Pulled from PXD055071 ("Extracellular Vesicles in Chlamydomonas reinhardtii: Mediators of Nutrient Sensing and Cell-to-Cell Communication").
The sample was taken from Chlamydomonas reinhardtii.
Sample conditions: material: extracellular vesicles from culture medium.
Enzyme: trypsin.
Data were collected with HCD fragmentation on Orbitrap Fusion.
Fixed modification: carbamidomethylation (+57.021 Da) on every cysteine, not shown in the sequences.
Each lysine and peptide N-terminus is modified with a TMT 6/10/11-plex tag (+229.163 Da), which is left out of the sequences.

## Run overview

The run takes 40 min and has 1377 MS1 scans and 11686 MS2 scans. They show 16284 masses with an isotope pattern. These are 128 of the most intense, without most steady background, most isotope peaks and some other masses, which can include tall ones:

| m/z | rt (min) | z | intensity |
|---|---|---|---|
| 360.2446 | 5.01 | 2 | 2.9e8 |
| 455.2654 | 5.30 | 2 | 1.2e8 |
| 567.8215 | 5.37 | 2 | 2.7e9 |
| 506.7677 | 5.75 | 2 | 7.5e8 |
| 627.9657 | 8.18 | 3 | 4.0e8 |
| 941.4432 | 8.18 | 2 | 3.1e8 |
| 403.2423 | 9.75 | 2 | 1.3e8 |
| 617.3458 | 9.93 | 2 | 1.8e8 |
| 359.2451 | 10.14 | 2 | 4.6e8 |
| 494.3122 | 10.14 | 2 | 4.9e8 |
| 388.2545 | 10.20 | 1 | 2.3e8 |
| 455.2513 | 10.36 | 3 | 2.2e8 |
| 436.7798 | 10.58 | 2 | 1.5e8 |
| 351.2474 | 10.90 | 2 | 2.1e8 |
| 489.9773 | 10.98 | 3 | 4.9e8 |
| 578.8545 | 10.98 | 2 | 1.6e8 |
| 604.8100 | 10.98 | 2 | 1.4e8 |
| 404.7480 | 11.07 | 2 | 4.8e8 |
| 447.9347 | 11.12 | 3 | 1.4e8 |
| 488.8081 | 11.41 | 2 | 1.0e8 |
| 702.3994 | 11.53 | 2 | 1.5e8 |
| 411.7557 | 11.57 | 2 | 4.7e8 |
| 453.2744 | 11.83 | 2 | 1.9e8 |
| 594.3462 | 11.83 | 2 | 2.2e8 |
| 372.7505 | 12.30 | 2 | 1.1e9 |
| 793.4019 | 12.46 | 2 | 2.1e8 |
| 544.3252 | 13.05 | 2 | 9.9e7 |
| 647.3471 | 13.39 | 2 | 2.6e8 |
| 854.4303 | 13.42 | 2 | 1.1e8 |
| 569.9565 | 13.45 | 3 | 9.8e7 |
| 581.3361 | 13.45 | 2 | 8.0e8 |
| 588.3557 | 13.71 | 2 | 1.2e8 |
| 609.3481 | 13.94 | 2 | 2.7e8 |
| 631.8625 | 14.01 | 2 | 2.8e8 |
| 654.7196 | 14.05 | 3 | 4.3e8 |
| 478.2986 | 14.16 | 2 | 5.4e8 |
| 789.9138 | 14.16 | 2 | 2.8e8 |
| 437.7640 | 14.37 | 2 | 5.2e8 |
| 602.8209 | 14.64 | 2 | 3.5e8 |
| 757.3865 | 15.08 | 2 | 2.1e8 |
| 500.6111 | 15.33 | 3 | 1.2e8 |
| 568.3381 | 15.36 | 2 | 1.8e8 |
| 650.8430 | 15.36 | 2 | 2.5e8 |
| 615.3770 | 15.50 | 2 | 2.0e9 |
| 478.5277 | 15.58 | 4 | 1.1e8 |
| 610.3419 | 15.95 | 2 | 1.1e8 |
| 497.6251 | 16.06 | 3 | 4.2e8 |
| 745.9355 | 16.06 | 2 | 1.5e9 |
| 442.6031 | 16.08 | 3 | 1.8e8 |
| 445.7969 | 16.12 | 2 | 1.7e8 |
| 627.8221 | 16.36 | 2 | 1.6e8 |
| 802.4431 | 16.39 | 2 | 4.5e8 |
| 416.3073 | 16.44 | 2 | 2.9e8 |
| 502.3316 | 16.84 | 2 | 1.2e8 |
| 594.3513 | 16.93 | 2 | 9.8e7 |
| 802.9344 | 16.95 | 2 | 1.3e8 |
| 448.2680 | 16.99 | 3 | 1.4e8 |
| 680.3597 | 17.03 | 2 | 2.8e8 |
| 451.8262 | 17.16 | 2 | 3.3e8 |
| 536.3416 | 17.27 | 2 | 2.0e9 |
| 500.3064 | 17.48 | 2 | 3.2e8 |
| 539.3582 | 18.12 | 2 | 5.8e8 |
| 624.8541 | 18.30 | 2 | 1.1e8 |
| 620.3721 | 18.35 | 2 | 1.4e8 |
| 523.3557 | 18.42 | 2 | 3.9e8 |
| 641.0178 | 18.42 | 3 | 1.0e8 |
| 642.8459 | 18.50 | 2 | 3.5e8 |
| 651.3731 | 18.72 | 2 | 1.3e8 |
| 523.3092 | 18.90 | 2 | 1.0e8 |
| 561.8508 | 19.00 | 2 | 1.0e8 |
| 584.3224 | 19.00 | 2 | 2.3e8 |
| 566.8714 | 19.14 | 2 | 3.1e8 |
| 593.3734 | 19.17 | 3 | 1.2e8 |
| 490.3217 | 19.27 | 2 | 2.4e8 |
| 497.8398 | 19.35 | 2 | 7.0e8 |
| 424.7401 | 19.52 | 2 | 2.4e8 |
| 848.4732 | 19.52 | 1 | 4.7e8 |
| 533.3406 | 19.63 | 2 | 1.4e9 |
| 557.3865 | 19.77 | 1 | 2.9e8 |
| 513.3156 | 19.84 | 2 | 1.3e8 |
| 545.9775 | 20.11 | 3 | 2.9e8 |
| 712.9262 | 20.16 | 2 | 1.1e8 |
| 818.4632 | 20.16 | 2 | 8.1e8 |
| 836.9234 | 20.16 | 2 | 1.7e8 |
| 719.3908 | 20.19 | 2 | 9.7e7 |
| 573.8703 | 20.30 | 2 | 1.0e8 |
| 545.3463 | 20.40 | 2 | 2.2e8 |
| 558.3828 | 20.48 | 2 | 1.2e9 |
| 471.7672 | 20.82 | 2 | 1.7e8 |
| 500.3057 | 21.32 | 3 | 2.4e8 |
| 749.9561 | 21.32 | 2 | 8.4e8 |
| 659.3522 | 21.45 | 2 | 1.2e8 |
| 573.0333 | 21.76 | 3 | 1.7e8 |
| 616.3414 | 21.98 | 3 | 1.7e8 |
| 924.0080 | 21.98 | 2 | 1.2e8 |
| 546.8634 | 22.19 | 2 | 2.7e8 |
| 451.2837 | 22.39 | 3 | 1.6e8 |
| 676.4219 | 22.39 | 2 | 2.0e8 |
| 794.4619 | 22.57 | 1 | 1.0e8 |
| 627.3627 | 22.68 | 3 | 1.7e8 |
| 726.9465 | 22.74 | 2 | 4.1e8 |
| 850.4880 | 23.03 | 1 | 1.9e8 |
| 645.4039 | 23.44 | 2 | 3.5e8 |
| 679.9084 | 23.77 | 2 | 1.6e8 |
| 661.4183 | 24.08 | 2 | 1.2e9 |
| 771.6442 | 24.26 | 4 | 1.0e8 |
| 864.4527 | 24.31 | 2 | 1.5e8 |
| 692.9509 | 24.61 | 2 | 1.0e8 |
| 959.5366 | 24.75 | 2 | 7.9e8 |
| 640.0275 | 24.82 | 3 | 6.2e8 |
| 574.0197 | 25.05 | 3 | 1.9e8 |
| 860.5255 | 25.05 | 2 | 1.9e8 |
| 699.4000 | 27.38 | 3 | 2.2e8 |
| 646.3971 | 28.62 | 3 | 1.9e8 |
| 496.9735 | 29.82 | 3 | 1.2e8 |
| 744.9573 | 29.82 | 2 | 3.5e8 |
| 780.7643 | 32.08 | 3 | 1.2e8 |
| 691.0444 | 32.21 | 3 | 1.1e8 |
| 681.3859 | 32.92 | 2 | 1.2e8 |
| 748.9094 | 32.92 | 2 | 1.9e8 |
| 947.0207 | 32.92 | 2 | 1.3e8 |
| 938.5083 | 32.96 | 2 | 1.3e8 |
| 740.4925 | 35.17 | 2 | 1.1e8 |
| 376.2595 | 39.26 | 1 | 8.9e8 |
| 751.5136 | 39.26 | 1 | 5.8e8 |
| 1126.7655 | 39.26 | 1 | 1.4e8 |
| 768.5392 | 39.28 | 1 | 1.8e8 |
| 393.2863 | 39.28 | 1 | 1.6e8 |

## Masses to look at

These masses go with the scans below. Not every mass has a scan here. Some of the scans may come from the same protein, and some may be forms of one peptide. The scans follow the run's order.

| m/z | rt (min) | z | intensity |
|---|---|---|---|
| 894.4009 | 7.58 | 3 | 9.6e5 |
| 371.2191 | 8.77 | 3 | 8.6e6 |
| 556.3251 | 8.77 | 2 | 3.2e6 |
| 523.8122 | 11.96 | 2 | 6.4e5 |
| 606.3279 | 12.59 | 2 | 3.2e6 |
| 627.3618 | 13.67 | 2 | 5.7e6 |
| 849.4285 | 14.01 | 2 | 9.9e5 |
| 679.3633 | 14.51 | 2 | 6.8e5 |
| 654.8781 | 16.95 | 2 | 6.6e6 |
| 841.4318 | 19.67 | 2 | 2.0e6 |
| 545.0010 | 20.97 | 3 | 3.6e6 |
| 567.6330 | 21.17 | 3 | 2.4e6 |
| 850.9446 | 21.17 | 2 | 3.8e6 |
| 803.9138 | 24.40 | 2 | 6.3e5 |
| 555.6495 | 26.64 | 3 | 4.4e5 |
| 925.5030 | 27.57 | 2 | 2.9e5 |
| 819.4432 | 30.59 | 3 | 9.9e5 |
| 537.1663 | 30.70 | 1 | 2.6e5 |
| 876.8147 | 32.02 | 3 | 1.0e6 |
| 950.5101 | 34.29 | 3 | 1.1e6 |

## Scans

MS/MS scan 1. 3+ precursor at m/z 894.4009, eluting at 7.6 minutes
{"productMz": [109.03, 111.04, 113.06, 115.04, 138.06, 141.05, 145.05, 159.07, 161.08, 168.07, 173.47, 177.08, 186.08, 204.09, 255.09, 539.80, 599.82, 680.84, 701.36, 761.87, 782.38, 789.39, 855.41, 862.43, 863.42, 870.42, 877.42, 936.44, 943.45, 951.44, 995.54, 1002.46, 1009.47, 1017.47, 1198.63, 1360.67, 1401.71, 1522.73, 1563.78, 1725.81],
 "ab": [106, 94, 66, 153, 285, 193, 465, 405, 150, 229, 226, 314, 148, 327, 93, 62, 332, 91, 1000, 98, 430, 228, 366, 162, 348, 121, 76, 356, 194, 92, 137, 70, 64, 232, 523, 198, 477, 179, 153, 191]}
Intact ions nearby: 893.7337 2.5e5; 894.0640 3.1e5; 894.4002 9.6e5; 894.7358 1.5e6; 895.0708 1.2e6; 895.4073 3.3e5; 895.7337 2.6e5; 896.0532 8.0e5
Best match: no reliable match

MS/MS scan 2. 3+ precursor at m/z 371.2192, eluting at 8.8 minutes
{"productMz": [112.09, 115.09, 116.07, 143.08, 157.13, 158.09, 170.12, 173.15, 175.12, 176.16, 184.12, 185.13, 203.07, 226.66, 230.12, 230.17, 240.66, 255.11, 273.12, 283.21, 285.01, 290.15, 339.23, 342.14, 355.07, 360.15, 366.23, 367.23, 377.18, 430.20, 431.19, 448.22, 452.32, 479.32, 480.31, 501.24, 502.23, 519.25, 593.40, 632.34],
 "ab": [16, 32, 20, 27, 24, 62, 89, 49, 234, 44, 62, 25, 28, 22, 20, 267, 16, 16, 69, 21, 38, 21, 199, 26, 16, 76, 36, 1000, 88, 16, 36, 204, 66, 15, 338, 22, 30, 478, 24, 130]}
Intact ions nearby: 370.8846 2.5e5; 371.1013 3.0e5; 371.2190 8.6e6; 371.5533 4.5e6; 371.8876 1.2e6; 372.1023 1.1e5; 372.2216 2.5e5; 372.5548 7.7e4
Best match: HILAASDR
Confidence: firm, 99%
Protein: Peptidase M11 gametolysin domain-containing protein (CHLRE_14g625850v5, A0A2K3CYA7)
Ions assigned:
- 175.12: y1
- 290.15: y2
- 377.18: y3
- 448.22: y4
- 519.25: y5
- 632.34: y6
- 367.23: b1
- 184.12: b1++
- 480.31: b2
- 240.66: b2++
- 593.40: b3
- 158.09: y1-NH3
- 273.12: y2-NH3
- 360.15: y3-NH3
- 430.20: y4-H2O
- 431.19: y4-NH3
- 501.24: y5-H2O
- 502.23: y5-NH3
- 339.23: a1
- 452.32: a2
- 115.09: internal AA-CO
- 143.08: internal AA
- 157.13: internal LA-CO
- 185.13: internal LA
- 203.07: internal SD
- 230.12: internal AAS
- 112.09: R-NH3 immonium
- 230.17: cleaved tag

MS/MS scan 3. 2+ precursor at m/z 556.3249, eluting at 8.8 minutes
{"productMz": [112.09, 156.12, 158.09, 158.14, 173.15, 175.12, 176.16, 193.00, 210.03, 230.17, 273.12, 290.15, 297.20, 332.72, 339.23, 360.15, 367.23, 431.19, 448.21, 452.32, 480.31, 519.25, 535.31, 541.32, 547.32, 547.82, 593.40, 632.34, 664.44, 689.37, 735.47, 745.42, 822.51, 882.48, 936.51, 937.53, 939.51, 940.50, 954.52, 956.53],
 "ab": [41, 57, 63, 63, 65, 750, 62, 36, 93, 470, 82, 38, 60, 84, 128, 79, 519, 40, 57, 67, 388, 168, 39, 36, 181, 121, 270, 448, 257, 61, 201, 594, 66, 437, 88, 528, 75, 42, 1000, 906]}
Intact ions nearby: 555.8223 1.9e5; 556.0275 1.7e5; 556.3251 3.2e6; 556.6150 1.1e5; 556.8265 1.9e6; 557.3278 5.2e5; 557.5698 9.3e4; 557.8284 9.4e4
Same neutral mass as scan 2, in a different charge state and at about the same time. Shared peaks include that scan's b1, b2, b3, y1, y2, y4, y5 and y6.
Best match: HILAASDR
Confidence: firm, 99%
Protein: Peptidase M11 gametolysin domain-containing protein (CHLRE_14g625850v5, A0A2K3CYA7)
Ions assigned:
- 175.12: y1
- 290.15: y2
- 448.21: y4
- 519.25: y5
- 632.34: y6
- 745.42: y7
- 367.23: b1
- 480.31: b2
- 593.40: b3
- 664.44: b4
- 332.72: b4++
- 735.47: b5
- 822.51: b6
- 937.53: b7
- 158.09: y1-NH3
- 273.12: y2-NH3
- 360.15: y3-NH3
- 431.19: y4-NH3
- 339.23: a1
- 452.32: a2
- 547.32: p-H2O++
- 547.82: p-NH3++
- 112.09: R-NH3 immonium
- 230.17: cleaved tag

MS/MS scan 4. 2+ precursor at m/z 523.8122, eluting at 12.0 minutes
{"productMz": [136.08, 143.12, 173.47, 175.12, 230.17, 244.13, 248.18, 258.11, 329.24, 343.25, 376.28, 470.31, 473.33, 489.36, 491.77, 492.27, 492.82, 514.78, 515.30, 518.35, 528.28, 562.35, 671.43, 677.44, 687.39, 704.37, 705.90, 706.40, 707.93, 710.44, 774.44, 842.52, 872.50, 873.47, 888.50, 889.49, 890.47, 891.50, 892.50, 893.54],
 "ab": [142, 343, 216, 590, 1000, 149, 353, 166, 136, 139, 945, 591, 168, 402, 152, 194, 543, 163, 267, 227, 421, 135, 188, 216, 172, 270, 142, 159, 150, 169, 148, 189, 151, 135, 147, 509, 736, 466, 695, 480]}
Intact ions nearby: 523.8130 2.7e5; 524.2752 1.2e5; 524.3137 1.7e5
Best match: not identified

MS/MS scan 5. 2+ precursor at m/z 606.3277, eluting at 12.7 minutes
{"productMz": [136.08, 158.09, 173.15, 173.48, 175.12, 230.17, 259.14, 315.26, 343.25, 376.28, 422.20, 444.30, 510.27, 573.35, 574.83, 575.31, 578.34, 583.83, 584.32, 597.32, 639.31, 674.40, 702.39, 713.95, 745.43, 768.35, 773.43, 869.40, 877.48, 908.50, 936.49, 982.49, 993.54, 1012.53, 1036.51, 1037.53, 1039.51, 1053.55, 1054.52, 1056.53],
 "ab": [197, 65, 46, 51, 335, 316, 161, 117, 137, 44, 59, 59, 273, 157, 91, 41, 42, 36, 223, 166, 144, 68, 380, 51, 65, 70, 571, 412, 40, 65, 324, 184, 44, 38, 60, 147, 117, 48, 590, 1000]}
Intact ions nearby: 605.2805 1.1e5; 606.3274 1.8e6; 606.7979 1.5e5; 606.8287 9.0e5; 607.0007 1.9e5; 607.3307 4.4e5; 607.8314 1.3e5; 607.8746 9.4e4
Best match: LTEEAYTR
Confidence: firm, 99%
Protein: protein-serine/threonine phosphatase (CHLRE_12g529150v5, A0A2K3D4N8)
Ions assigned:
- 175.12: y1
- 510.27: y4
- 639.31: y5
- 768.35: y6
- 869.40: y7
- 343.25: b1
- 444.30: b2
- 573.35: b3
- 702.39: b4
- 773.43: b5
- 936.49: b6
- 1037.53: b7
- 158.09: y1-NH3
- 259.14: y2-NH3
- 422.20: y3-NH3
- 315.26: a1
- 674.40: a4
- 745.43: a5
- 908.50: a6
- 597.32: p-H2O++
- 136.08: Y immonium
- 230.17: cleaved tag

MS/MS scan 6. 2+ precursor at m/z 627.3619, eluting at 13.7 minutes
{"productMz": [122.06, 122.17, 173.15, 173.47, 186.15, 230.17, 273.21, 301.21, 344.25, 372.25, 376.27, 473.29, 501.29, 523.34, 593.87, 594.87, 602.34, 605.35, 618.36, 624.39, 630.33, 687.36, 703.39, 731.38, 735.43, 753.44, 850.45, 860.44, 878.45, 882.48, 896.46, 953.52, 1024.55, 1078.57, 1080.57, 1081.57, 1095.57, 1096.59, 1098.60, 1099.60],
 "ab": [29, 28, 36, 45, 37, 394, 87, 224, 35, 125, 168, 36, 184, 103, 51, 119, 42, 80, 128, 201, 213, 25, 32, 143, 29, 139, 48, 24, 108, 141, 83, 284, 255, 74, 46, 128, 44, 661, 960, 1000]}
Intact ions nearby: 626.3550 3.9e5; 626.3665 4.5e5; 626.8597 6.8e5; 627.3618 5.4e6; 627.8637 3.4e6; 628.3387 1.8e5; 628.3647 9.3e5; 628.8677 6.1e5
Best match: AAEETFK
Confidence: firm, 99%
Protein: PGG domain-containing protein (CHLRE_12g543500v5, A8IY23)
Ions assigned:
- 376.27: y1
- 523.34: y2
- 624.39: y3
- 753.44: y4
- 882.48: y5
- 953.52: y6
- 301.21: b1
- 372.25: b2
- 501.29: b3
- 630.33: b4
- 731.38: b5
- 878.45: b6
- 735.43: y4-H2O
- 860.44: b6-H2O
- 273.21: a1
- 344.25: a2
- 473.29: a3
- 602.34: a4
- 703.39: a5
- 850.45: a6
- 618.36: p-H2O++
- 230.17: cleaved tag

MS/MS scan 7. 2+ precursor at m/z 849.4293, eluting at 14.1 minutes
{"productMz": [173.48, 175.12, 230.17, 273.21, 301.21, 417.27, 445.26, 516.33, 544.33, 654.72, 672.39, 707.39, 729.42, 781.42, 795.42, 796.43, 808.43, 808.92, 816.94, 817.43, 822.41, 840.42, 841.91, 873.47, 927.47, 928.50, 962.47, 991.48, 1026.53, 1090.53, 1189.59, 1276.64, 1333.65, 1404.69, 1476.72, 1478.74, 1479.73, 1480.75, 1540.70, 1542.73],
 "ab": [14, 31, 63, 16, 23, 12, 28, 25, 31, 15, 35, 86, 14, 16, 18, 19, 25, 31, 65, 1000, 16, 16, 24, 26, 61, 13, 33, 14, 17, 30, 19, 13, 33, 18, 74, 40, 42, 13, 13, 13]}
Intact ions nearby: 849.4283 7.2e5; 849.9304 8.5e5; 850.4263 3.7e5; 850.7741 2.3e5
Best match: AGSVQGM(ox)DVNTAFR
Confidence: firm, 99%
Protein: Peptidase M11 gametolysin domain-containing protein (CHLRE_14g625850v5, A0A2K3CYA7)
Ions assigned:
- 175.12: y1
- 707.39: y6
- 822.41: y7
- 301.21: b1
- 445.26: b3
- 544.33: b4
- 672.39: b5
- 729.42: b6
- 991.48: b8
- 1090.53: b9
- 962.47: y9-CH4SO
- 1189.59: y11-CH4SO
- 1276.64: y12-CH4SO
- 1333.65: y13-CH4SO
- 927.47: b8-CH4SO
- 273.21: a1
- 417.27: a3
- 516.33: a4
- 817.43: p-CH4SO++
- 840.42: p-H2O++
- 230.17: cleaved tag

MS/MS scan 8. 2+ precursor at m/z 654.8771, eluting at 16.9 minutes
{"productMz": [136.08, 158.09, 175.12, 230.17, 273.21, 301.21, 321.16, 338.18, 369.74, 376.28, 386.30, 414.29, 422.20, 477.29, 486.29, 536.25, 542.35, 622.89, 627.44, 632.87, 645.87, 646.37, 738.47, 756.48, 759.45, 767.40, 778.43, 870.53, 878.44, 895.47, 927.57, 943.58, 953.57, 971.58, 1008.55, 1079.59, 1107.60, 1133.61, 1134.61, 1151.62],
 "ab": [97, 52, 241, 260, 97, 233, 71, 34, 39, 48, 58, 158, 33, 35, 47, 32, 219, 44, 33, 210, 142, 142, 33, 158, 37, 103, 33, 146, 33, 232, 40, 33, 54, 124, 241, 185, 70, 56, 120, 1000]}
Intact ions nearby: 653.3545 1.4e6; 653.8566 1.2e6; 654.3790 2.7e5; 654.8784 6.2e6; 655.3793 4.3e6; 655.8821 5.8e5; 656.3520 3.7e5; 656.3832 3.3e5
Best match: AIQLTNTYR
Confidence: firm, 99%
Protein: Small ribosomal subunit protein uS2c (rps2, A0A218N8X3)
Ions assigned:
- 175.12: y1
- 338.18: y2
- 767.40: y6
- 895.47: y7
- 1008.55: y8
- 301.21: b1
- 414.29: b2
- 542.35: b3
- 756.48: b5
- 870.53: b6
- 971.58: b7
- 158.09: y1-NH3
- 321.16: y2-NH3
- 422.20: y3-NH3
- 536.25: y4-NH3
- 878.44: y7-NH3
- 738.47: b5-H2O
- 953.57: b7-H2O
- 273.21: a1
- 386.30: a2
- 943.58: a7
- 645.87: p-H2O++
- 646.37: p-NH3++
- 136.08: Y immonium
- 230.17: cleaved tag

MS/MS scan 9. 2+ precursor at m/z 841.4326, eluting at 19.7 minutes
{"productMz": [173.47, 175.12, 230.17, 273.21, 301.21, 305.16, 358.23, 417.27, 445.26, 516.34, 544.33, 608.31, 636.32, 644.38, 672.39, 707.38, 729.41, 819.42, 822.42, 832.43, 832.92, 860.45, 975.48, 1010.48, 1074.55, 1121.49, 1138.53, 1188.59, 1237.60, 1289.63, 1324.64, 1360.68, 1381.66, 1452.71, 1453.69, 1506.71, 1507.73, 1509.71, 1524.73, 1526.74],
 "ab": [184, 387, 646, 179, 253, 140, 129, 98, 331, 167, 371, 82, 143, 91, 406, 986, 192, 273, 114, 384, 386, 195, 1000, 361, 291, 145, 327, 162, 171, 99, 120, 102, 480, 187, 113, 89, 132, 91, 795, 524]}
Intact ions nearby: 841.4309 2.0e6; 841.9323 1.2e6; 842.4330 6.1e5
Against scan 7, this peptide measures about 15.99 Da lighter. Recurring here: scan 7's b1, b3, b4, b5, b6, y1, y6 and y7. Moved by the same mass: scan 7's b8 to 975.48, b9 to 1074.55.
Best match: AGSVQGMDVNTAFR
Confidence: firm, 99%
Protein: Peptidase M11 gametolysin domain-containing protein (CHLRE_14g625850v5, A0A2K3CYA7)
Ions assigned:
- 175.12: y1
- 608.31: y5
- 707.38: y6
- 822.42: y7
- 1010.48: y9
- 1138.53: y10
- 1237.60: y11
- 1324.64: y12
- 1381.66: y13
- 301.21: b1
- 358.23: b2
- 445.26: b3
- 544.33: b4
- 672.39: b5
- 729.41: b6
- 860.45: b7
- 975.48: b8
- 1074.55: b9
- 1188.59: b10
- 1289.63: b11
- 1360.68: b12
- 1507.73: b13
- 305.16: y2-NH3
- 273.21: a1
- 417.27: a3
- 516.34: a4
- 832.43: p-H2O++
- 832.92: p-NH3++
- 230.17: cleaved tag

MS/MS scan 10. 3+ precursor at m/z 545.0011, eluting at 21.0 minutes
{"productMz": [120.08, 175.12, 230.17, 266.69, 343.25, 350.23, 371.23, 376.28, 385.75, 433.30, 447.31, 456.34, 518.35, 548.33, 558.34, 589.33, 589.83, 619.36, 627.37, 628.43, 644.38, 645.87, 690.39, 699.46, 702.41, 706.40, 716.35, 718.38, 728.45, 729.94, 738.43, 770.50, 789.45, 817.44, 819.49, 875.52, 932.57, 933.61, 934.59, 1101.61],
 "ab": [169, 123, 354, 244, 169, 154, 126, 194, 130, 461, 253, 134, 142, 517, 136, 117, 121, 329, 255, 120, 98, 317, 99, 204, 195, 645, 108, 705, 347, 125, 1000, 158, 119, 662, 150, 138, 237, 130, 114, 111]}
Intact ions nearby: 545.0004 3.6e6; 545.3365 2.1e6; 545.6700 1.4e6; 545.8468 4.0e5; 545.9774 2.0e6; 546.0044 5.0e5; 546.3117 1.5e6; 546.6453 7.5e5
Best match: LIAGSGFPEKR
Confidence: firm, 99%
Protein: AP-1 complex subunit gamma (CHLRE_16g676650v5, A0A2K3CVC5)
Ions assigned:
- 175.12: y1
- 266.69: y2++
- 589.33: y9++
- 645.87: y10++
- 343.25: b1
- 456.34: b2
- 728.45: b6
- 875.52: b7
- 1101.61: b9
- 729.94: b10++
- 371.23: y4-NH3++
- 120.08: F immonium
- 230.17: cleaved tag
- 589.83: y9++ 13C
Likely interfering peptide: AISGCVLSADGK (3+), giving y1 376.28, y2 433.30, y3 548.33, b4 558.34, y4 619.36, y5 706.40, b5 718.38, b6 817.44

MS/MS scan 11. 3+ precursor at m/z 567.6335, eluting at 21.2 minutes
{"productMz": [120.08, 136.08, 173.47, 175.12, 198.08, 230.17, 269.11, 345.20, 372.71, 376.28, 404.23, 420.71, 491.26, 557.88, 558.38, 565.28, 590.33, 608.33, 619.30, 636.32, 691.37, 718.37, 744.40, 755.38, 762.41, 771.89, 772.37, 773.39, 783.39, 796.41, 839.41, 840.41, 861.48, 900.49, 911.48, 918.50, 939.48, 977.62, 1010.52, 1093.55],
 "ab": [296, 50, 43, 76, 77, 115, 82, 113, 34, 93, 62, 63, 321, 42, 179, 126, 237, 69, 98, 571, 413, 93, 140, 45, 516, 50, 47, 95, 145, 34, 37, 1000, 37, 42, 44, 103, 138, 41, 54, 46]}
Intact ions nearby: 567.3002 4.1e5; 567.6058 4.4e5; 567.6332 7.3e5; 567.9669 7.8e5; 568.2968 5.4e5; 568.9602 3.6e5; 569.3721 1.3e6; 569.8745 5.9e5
Best match: N(deam)GYAFGVATVSTQR
Confidence: firm, 99%
Protein: Small ribosomal subunit protein uS2c (rps2, A0A218N8X3)
Ions assigned:
- 175.12: y1
- 404.23: y3
- 491.26: y4
- 590.33: y5
- 691.37: y6
- 762.41: y7
- 861.48: y8
- 918.50: y9
- 345.20: b1
- 565.28: b3
- 636.32: b4
- 783.39: b5
- 840.41: b6
- 939.48: b7
- 1010.52: b8
- 744.40: y7-H2O
- 372.71: y7-H2O++
- 900.49: y9-H2O
- 619.30: b4-NH3
- 1093.55: b9-H2O
- 608.33: a4
- 911.48: a7
- 120.08: F immonium
- 136.08: Y immonium
- 230.17: cleaved tag

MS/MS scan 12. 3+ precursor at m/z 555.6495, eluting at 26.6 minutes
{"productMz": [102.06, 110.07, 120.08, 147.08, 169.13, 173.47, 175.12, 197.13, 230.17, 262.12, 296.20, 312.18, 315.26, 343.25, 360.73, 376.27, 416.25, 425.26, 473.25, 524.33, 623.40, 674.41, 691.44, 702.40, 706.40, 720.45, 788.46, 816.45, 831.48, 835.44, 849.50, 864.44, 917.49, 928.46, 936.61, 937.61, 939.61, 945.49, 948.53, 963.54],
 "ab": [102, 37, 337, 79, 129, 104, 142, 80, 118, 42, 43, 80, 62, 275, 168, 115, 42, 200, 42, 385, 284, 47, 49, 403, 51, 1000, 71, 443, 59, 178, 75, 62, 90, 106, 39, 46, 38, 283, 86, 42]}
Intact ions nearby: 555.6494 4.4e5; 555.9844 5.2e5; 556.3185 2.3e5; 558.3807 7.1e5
Best match: LPDFNEPVVLHR
Confidence: firm, 99%
Protein: DRG1m (DRG1p, A8HYH7)
Ions assigned:
- 175.12: y1
- 312.18: y2
- 425.26: y3
- 524.33: y4
- 623.40: y5
- 720.45: y6
- 360.73: y6++
- 849.50: y7
- 963.54: y8
- 343.25: b1
- 702.40: b4
- 816.45: b5
- 945.49: b6
- 831.48: y7-H2O
- 416.25: y7-H2O++
- 928.46: b6-NH3
- 315.26: a1
- 674.41: a4
- 788.46: a5
- 917.49: a6
- 169.13: internal PV-CO
- 197.13: internal PV
- 262.12: internal FN
- 296.20: internal PVV
- 102.06: E immonium
- 110.07: H immonium
- 120.08: F immonium
- 230.17: cleaved tag

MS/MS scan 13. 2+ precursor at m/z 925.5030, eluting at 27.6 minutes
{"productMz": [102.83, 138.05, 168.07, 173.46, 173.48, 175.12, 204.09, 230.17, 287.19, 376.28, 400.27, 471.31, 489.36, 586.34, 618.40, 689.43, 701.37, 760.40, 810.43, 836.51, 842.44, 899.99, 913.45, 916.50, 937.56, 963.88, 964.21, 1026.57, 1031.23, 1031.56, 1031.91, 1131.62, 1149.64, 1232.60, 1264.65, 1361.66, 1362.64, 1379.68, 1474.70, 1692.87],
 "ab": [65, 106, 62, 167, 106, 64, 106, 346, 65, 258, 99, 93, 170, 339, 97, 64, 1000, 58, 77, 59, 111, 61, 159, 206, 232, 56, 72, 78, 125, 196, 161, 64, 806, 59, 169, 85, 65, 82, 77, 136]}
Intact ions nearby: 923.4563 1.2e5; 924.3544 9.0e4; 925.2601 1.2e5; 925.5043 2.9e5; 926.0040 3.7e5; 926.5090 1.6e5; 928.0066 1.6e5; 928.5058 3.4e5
Best match: GLADDPDTFAELK
Confidence: firm, 99%
Protein: Chlorophyll a-b binding protein of LHCII type I, chloroplastic (cabII-1, P14273)
Ions assigned:
- 376.28: y1
- 489.36: y2
- 618.40: y3
- 689.43: y4
- 836.51: y5
- 937.56: y6
- 1149.64: y8
- 1264.65: y9
- 1379.68: y10
- 287.19: b1
- 400.27: b2
- 471.31: b3
- 586.34: b4
- 701.37: b5
- 913.45: b7
- 1232.60: b10
- 1361.66: b11
- 1474.70: b12
- 1131.62: y8-H2O
- 916.50: p-H2O++
- 230.17: cleaved tag

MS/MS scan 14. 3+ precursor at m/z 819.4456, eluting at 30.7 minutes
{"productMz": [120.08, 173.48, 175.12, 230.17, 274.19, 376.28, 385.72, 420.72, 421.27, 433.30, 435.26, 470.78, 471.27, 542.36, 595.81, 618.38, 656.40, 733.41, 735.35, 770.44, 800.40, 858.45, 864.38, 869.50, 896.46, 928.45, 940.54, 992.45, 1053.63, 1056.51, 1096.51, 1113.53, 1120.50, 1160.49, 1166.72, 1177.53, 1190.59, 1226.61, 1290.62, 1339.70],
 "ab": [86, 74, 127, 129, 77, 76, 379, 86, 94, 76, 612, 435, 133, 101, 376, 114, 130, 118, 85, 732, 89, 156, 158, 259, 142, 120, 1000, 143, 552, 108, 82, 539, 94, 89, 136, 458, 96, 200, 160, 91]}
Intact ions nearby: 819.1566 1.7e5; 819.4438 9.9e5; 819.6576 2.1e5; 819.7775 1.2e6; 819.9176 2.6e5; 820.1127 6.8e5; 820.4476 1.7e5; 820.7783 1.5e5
Best match: QIANNVAIIIGQQEEM(ox)NAVR
Confidence: firm, 99%
Protein: Small ribosomal subunit protein uS2c (rps2, A0A218N8X3)
Ions assigned:
- 175.12: y1
- 274.19: y2
- 735.35: y6
- 864.38: y7
- 992.45: y8
- 1120.50: y9
- 1177.53: y10
- 1290.62: y11
- 542.36: b3
- 656.40: b4
- 770.44: b5
- 869.50: b6
- 940.54: b7
- 1053.63: b8
- 1166.72: b9
- 800.40: y7-CH4SO
- 928.45: y8-CH4SO
- 1056.51: y9-CH4SO
- 1113.53: y10-CH4SO
- 1160.49: y10-NH3
- 1226.61: y11-CH4SO
- 1339.70: y12-CH4SO
- 230.17: cleaved tag

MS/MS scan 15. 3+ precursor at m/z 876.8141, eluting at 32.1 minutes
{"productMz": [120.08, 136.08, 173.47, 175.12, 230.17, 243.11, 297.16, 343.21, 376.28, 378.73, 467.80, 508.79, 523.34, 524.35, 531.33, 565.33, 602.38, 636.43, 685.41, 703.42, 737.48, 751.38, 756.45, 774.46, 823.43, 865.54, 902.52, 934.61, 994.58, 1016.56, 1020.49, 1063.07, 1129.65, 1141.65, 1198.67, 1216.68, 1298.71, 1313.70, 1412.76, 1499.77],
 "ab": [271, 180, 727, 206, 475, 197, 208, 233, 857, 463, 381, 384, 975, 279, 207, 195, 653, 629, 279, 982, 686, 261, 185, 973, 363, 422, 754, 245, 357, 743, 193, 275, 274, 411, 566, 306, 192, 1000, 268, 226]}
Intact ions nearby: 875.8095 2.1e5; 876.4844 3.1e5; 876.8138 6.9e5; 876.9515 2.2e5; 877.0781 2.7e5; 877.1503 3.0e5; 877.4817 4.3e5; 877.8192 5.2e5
Best match: VTTATAQNLSVN(deam)GFEQTLFK
Confidence: firm, 98%
Protein: Small ribosomal subunit protein uS2c (rps2, A0A218N8X3)
Ions assigned:
- 376.28: y1
- 523.34: y2
- 636.43: y3
- 737.48: y4
- 865.54: y5
- 994.58: y6
- 1141.65: y7
- 1198.67: y8
- 1313.70: y9
- 1412.76: y10
- 1499.77: y11
- 531.33: b3
- 602.38: b4
- 703.42: b5
- 774.46: b6
- 902.52: b7
- 1016.56: b8
- 1129.65: b9
- 1216.68: b10
- 685.41: b5-H2O
- 756.45: b6-H2O
- 1298.71: b11-NH3
- 243.11: internal QN
- 120.08: F immonium
- 230.17: cleaved tag

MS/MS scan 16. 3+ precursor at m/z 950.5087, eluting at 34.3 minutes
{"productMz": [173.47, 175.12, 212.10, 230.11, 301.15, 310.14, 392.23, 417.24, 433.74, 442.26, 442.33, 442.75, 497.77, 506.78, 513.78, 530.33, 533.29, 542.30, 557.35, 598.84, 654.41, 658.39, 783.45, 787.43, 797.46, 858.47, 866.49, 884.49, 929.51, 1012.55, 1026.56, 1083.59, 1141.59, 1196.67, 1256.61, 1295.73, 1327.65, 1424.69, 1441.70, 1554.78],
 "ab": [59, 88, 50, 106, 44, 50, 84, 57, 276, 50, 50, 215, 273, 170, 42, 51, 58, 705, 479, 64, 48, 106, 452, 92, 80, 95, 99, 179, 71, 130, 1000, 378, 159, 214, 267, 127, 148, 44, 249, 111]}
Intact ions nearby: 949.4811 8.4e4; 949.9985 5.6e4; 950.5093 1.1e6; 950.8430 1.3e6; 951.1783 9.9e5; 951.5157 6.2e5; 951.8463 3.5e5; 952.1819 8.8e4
Best match: LVDPETQALVLNADDPAAEQLLER
Confidence: firm, 99%
Protein: Mur ligase central domain-containing protein (CHLRE_12g519900v5, A0A2K3D404)
Ions assigned:
- 175.12: y1
- 417.24: y3
- 530.33: y4
- 658.39: y5
- 787.43: y6
- 858.47: y7
- 929.51: y8
- 1026.56: y9
- 513.78: y9++
- 1141.59: y10
- 1256.61: y11
- 1327.65: y12
- 1441.70: y13
- 1554.78: y14
- 442.33: b2
- 557.35: b3
- 654.41: b4
- 783.45: b5
- 884.49: b6
- 1012.55: b7
- 1083.59: b8
- 1196.67: b9
- 1295.73: b10
- 866.49: b6-H2O
- 212.10: internal TQ-H2O
- 230.11: internal TQ
- 301.15: internal TQA

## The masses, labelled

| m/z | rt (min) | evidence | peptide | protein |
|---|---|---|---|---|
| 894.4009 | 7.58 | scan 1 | not assigned | - |
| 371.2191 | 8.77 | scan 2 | HILAASDR | Peptidase M11 gametolysin domain-containing protein (A0A2K3CYA7) |
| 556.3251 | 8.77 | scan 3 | HILAASDR | Peptidase M11 gametolysin domain-containing protein (A0A2K3CYA7) |
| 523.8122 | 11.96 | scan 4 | not assigned | - |
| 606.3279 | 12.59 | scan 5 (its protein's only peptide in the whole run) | LTEEAYTR | protein-serine/threonine phosphatase (A0A2K3D4N8) (rests on one peptide) |
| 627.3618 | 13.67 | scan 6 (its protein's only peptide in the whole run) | AAEETFK | PGG domain-containing protein (A8IY23) (rests on one peptide) |
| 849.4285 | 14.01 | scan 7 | AGSVQGM(ox)DVNTAFR | Peptidase M11 gametolysin domain-containing protein (A0A2K3CYA7) |
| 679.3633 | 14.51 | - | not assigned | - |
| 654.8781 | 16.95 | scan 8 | AIQLTNTYR | rps2 |
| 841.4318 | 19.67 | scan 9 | AGSVQGMDVNTAFR | Peptidase M11 gametolysin domain-containing protein (A0A2K3CYA7) |
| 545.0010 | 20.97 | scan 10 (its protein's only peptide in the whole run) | LIAGSGFPEKR | AP-1 complex subunit gamma (A0A2K3CVC5) (rests on one peptide) |
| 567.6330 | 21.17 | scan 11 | N(deam)GYAFGVATVSTQR | rps2 |
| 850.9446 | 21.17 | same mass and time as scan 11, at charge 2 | N(deam)GYAFGVATVSTQR | rps2 |
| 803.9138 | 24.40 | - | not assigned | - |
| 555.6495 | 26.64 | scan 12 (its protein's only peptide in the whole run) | LPDFNEPVVLHR | DRG1p (rests on one peptide) |
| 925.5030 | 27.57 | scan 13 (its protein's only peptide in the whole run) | GLADDPDTFAELK | cabII-1 (rests on one peptide) |
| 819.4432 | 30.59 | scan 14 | QIANNVAIIIGQQEEM(ox)NAVR | rps2 |
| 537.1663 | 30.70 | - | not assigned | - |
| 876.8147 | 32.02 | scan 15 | VTTATAQNLSVN(deam)GFEQTLFK | rps2 |
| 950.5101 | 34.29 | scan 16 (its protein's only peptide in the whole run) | LVDPETQALVLNADDPAAEQLLER | Mur ligase central domain-containing protein (A0A2K3D404) (rests on one peptide) |

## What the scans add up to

- Scans 2, 3, 7 and 9: 2 peptides of Peptidase M11 gametolysin domain-containing protein (CHLRE_14g625850v5, A0A2K3CYA7). These scans cover residues 47-54 and 599-612 of its 804 residues.
- Scans 8, 11, 14 and 15: 4 peptides of Small ribosomal subunit protein uS2c (rps2, A0A218N8X3). These scans cover residues 160-173, 210-229, 552-560 and 827-846 of its 910 residues.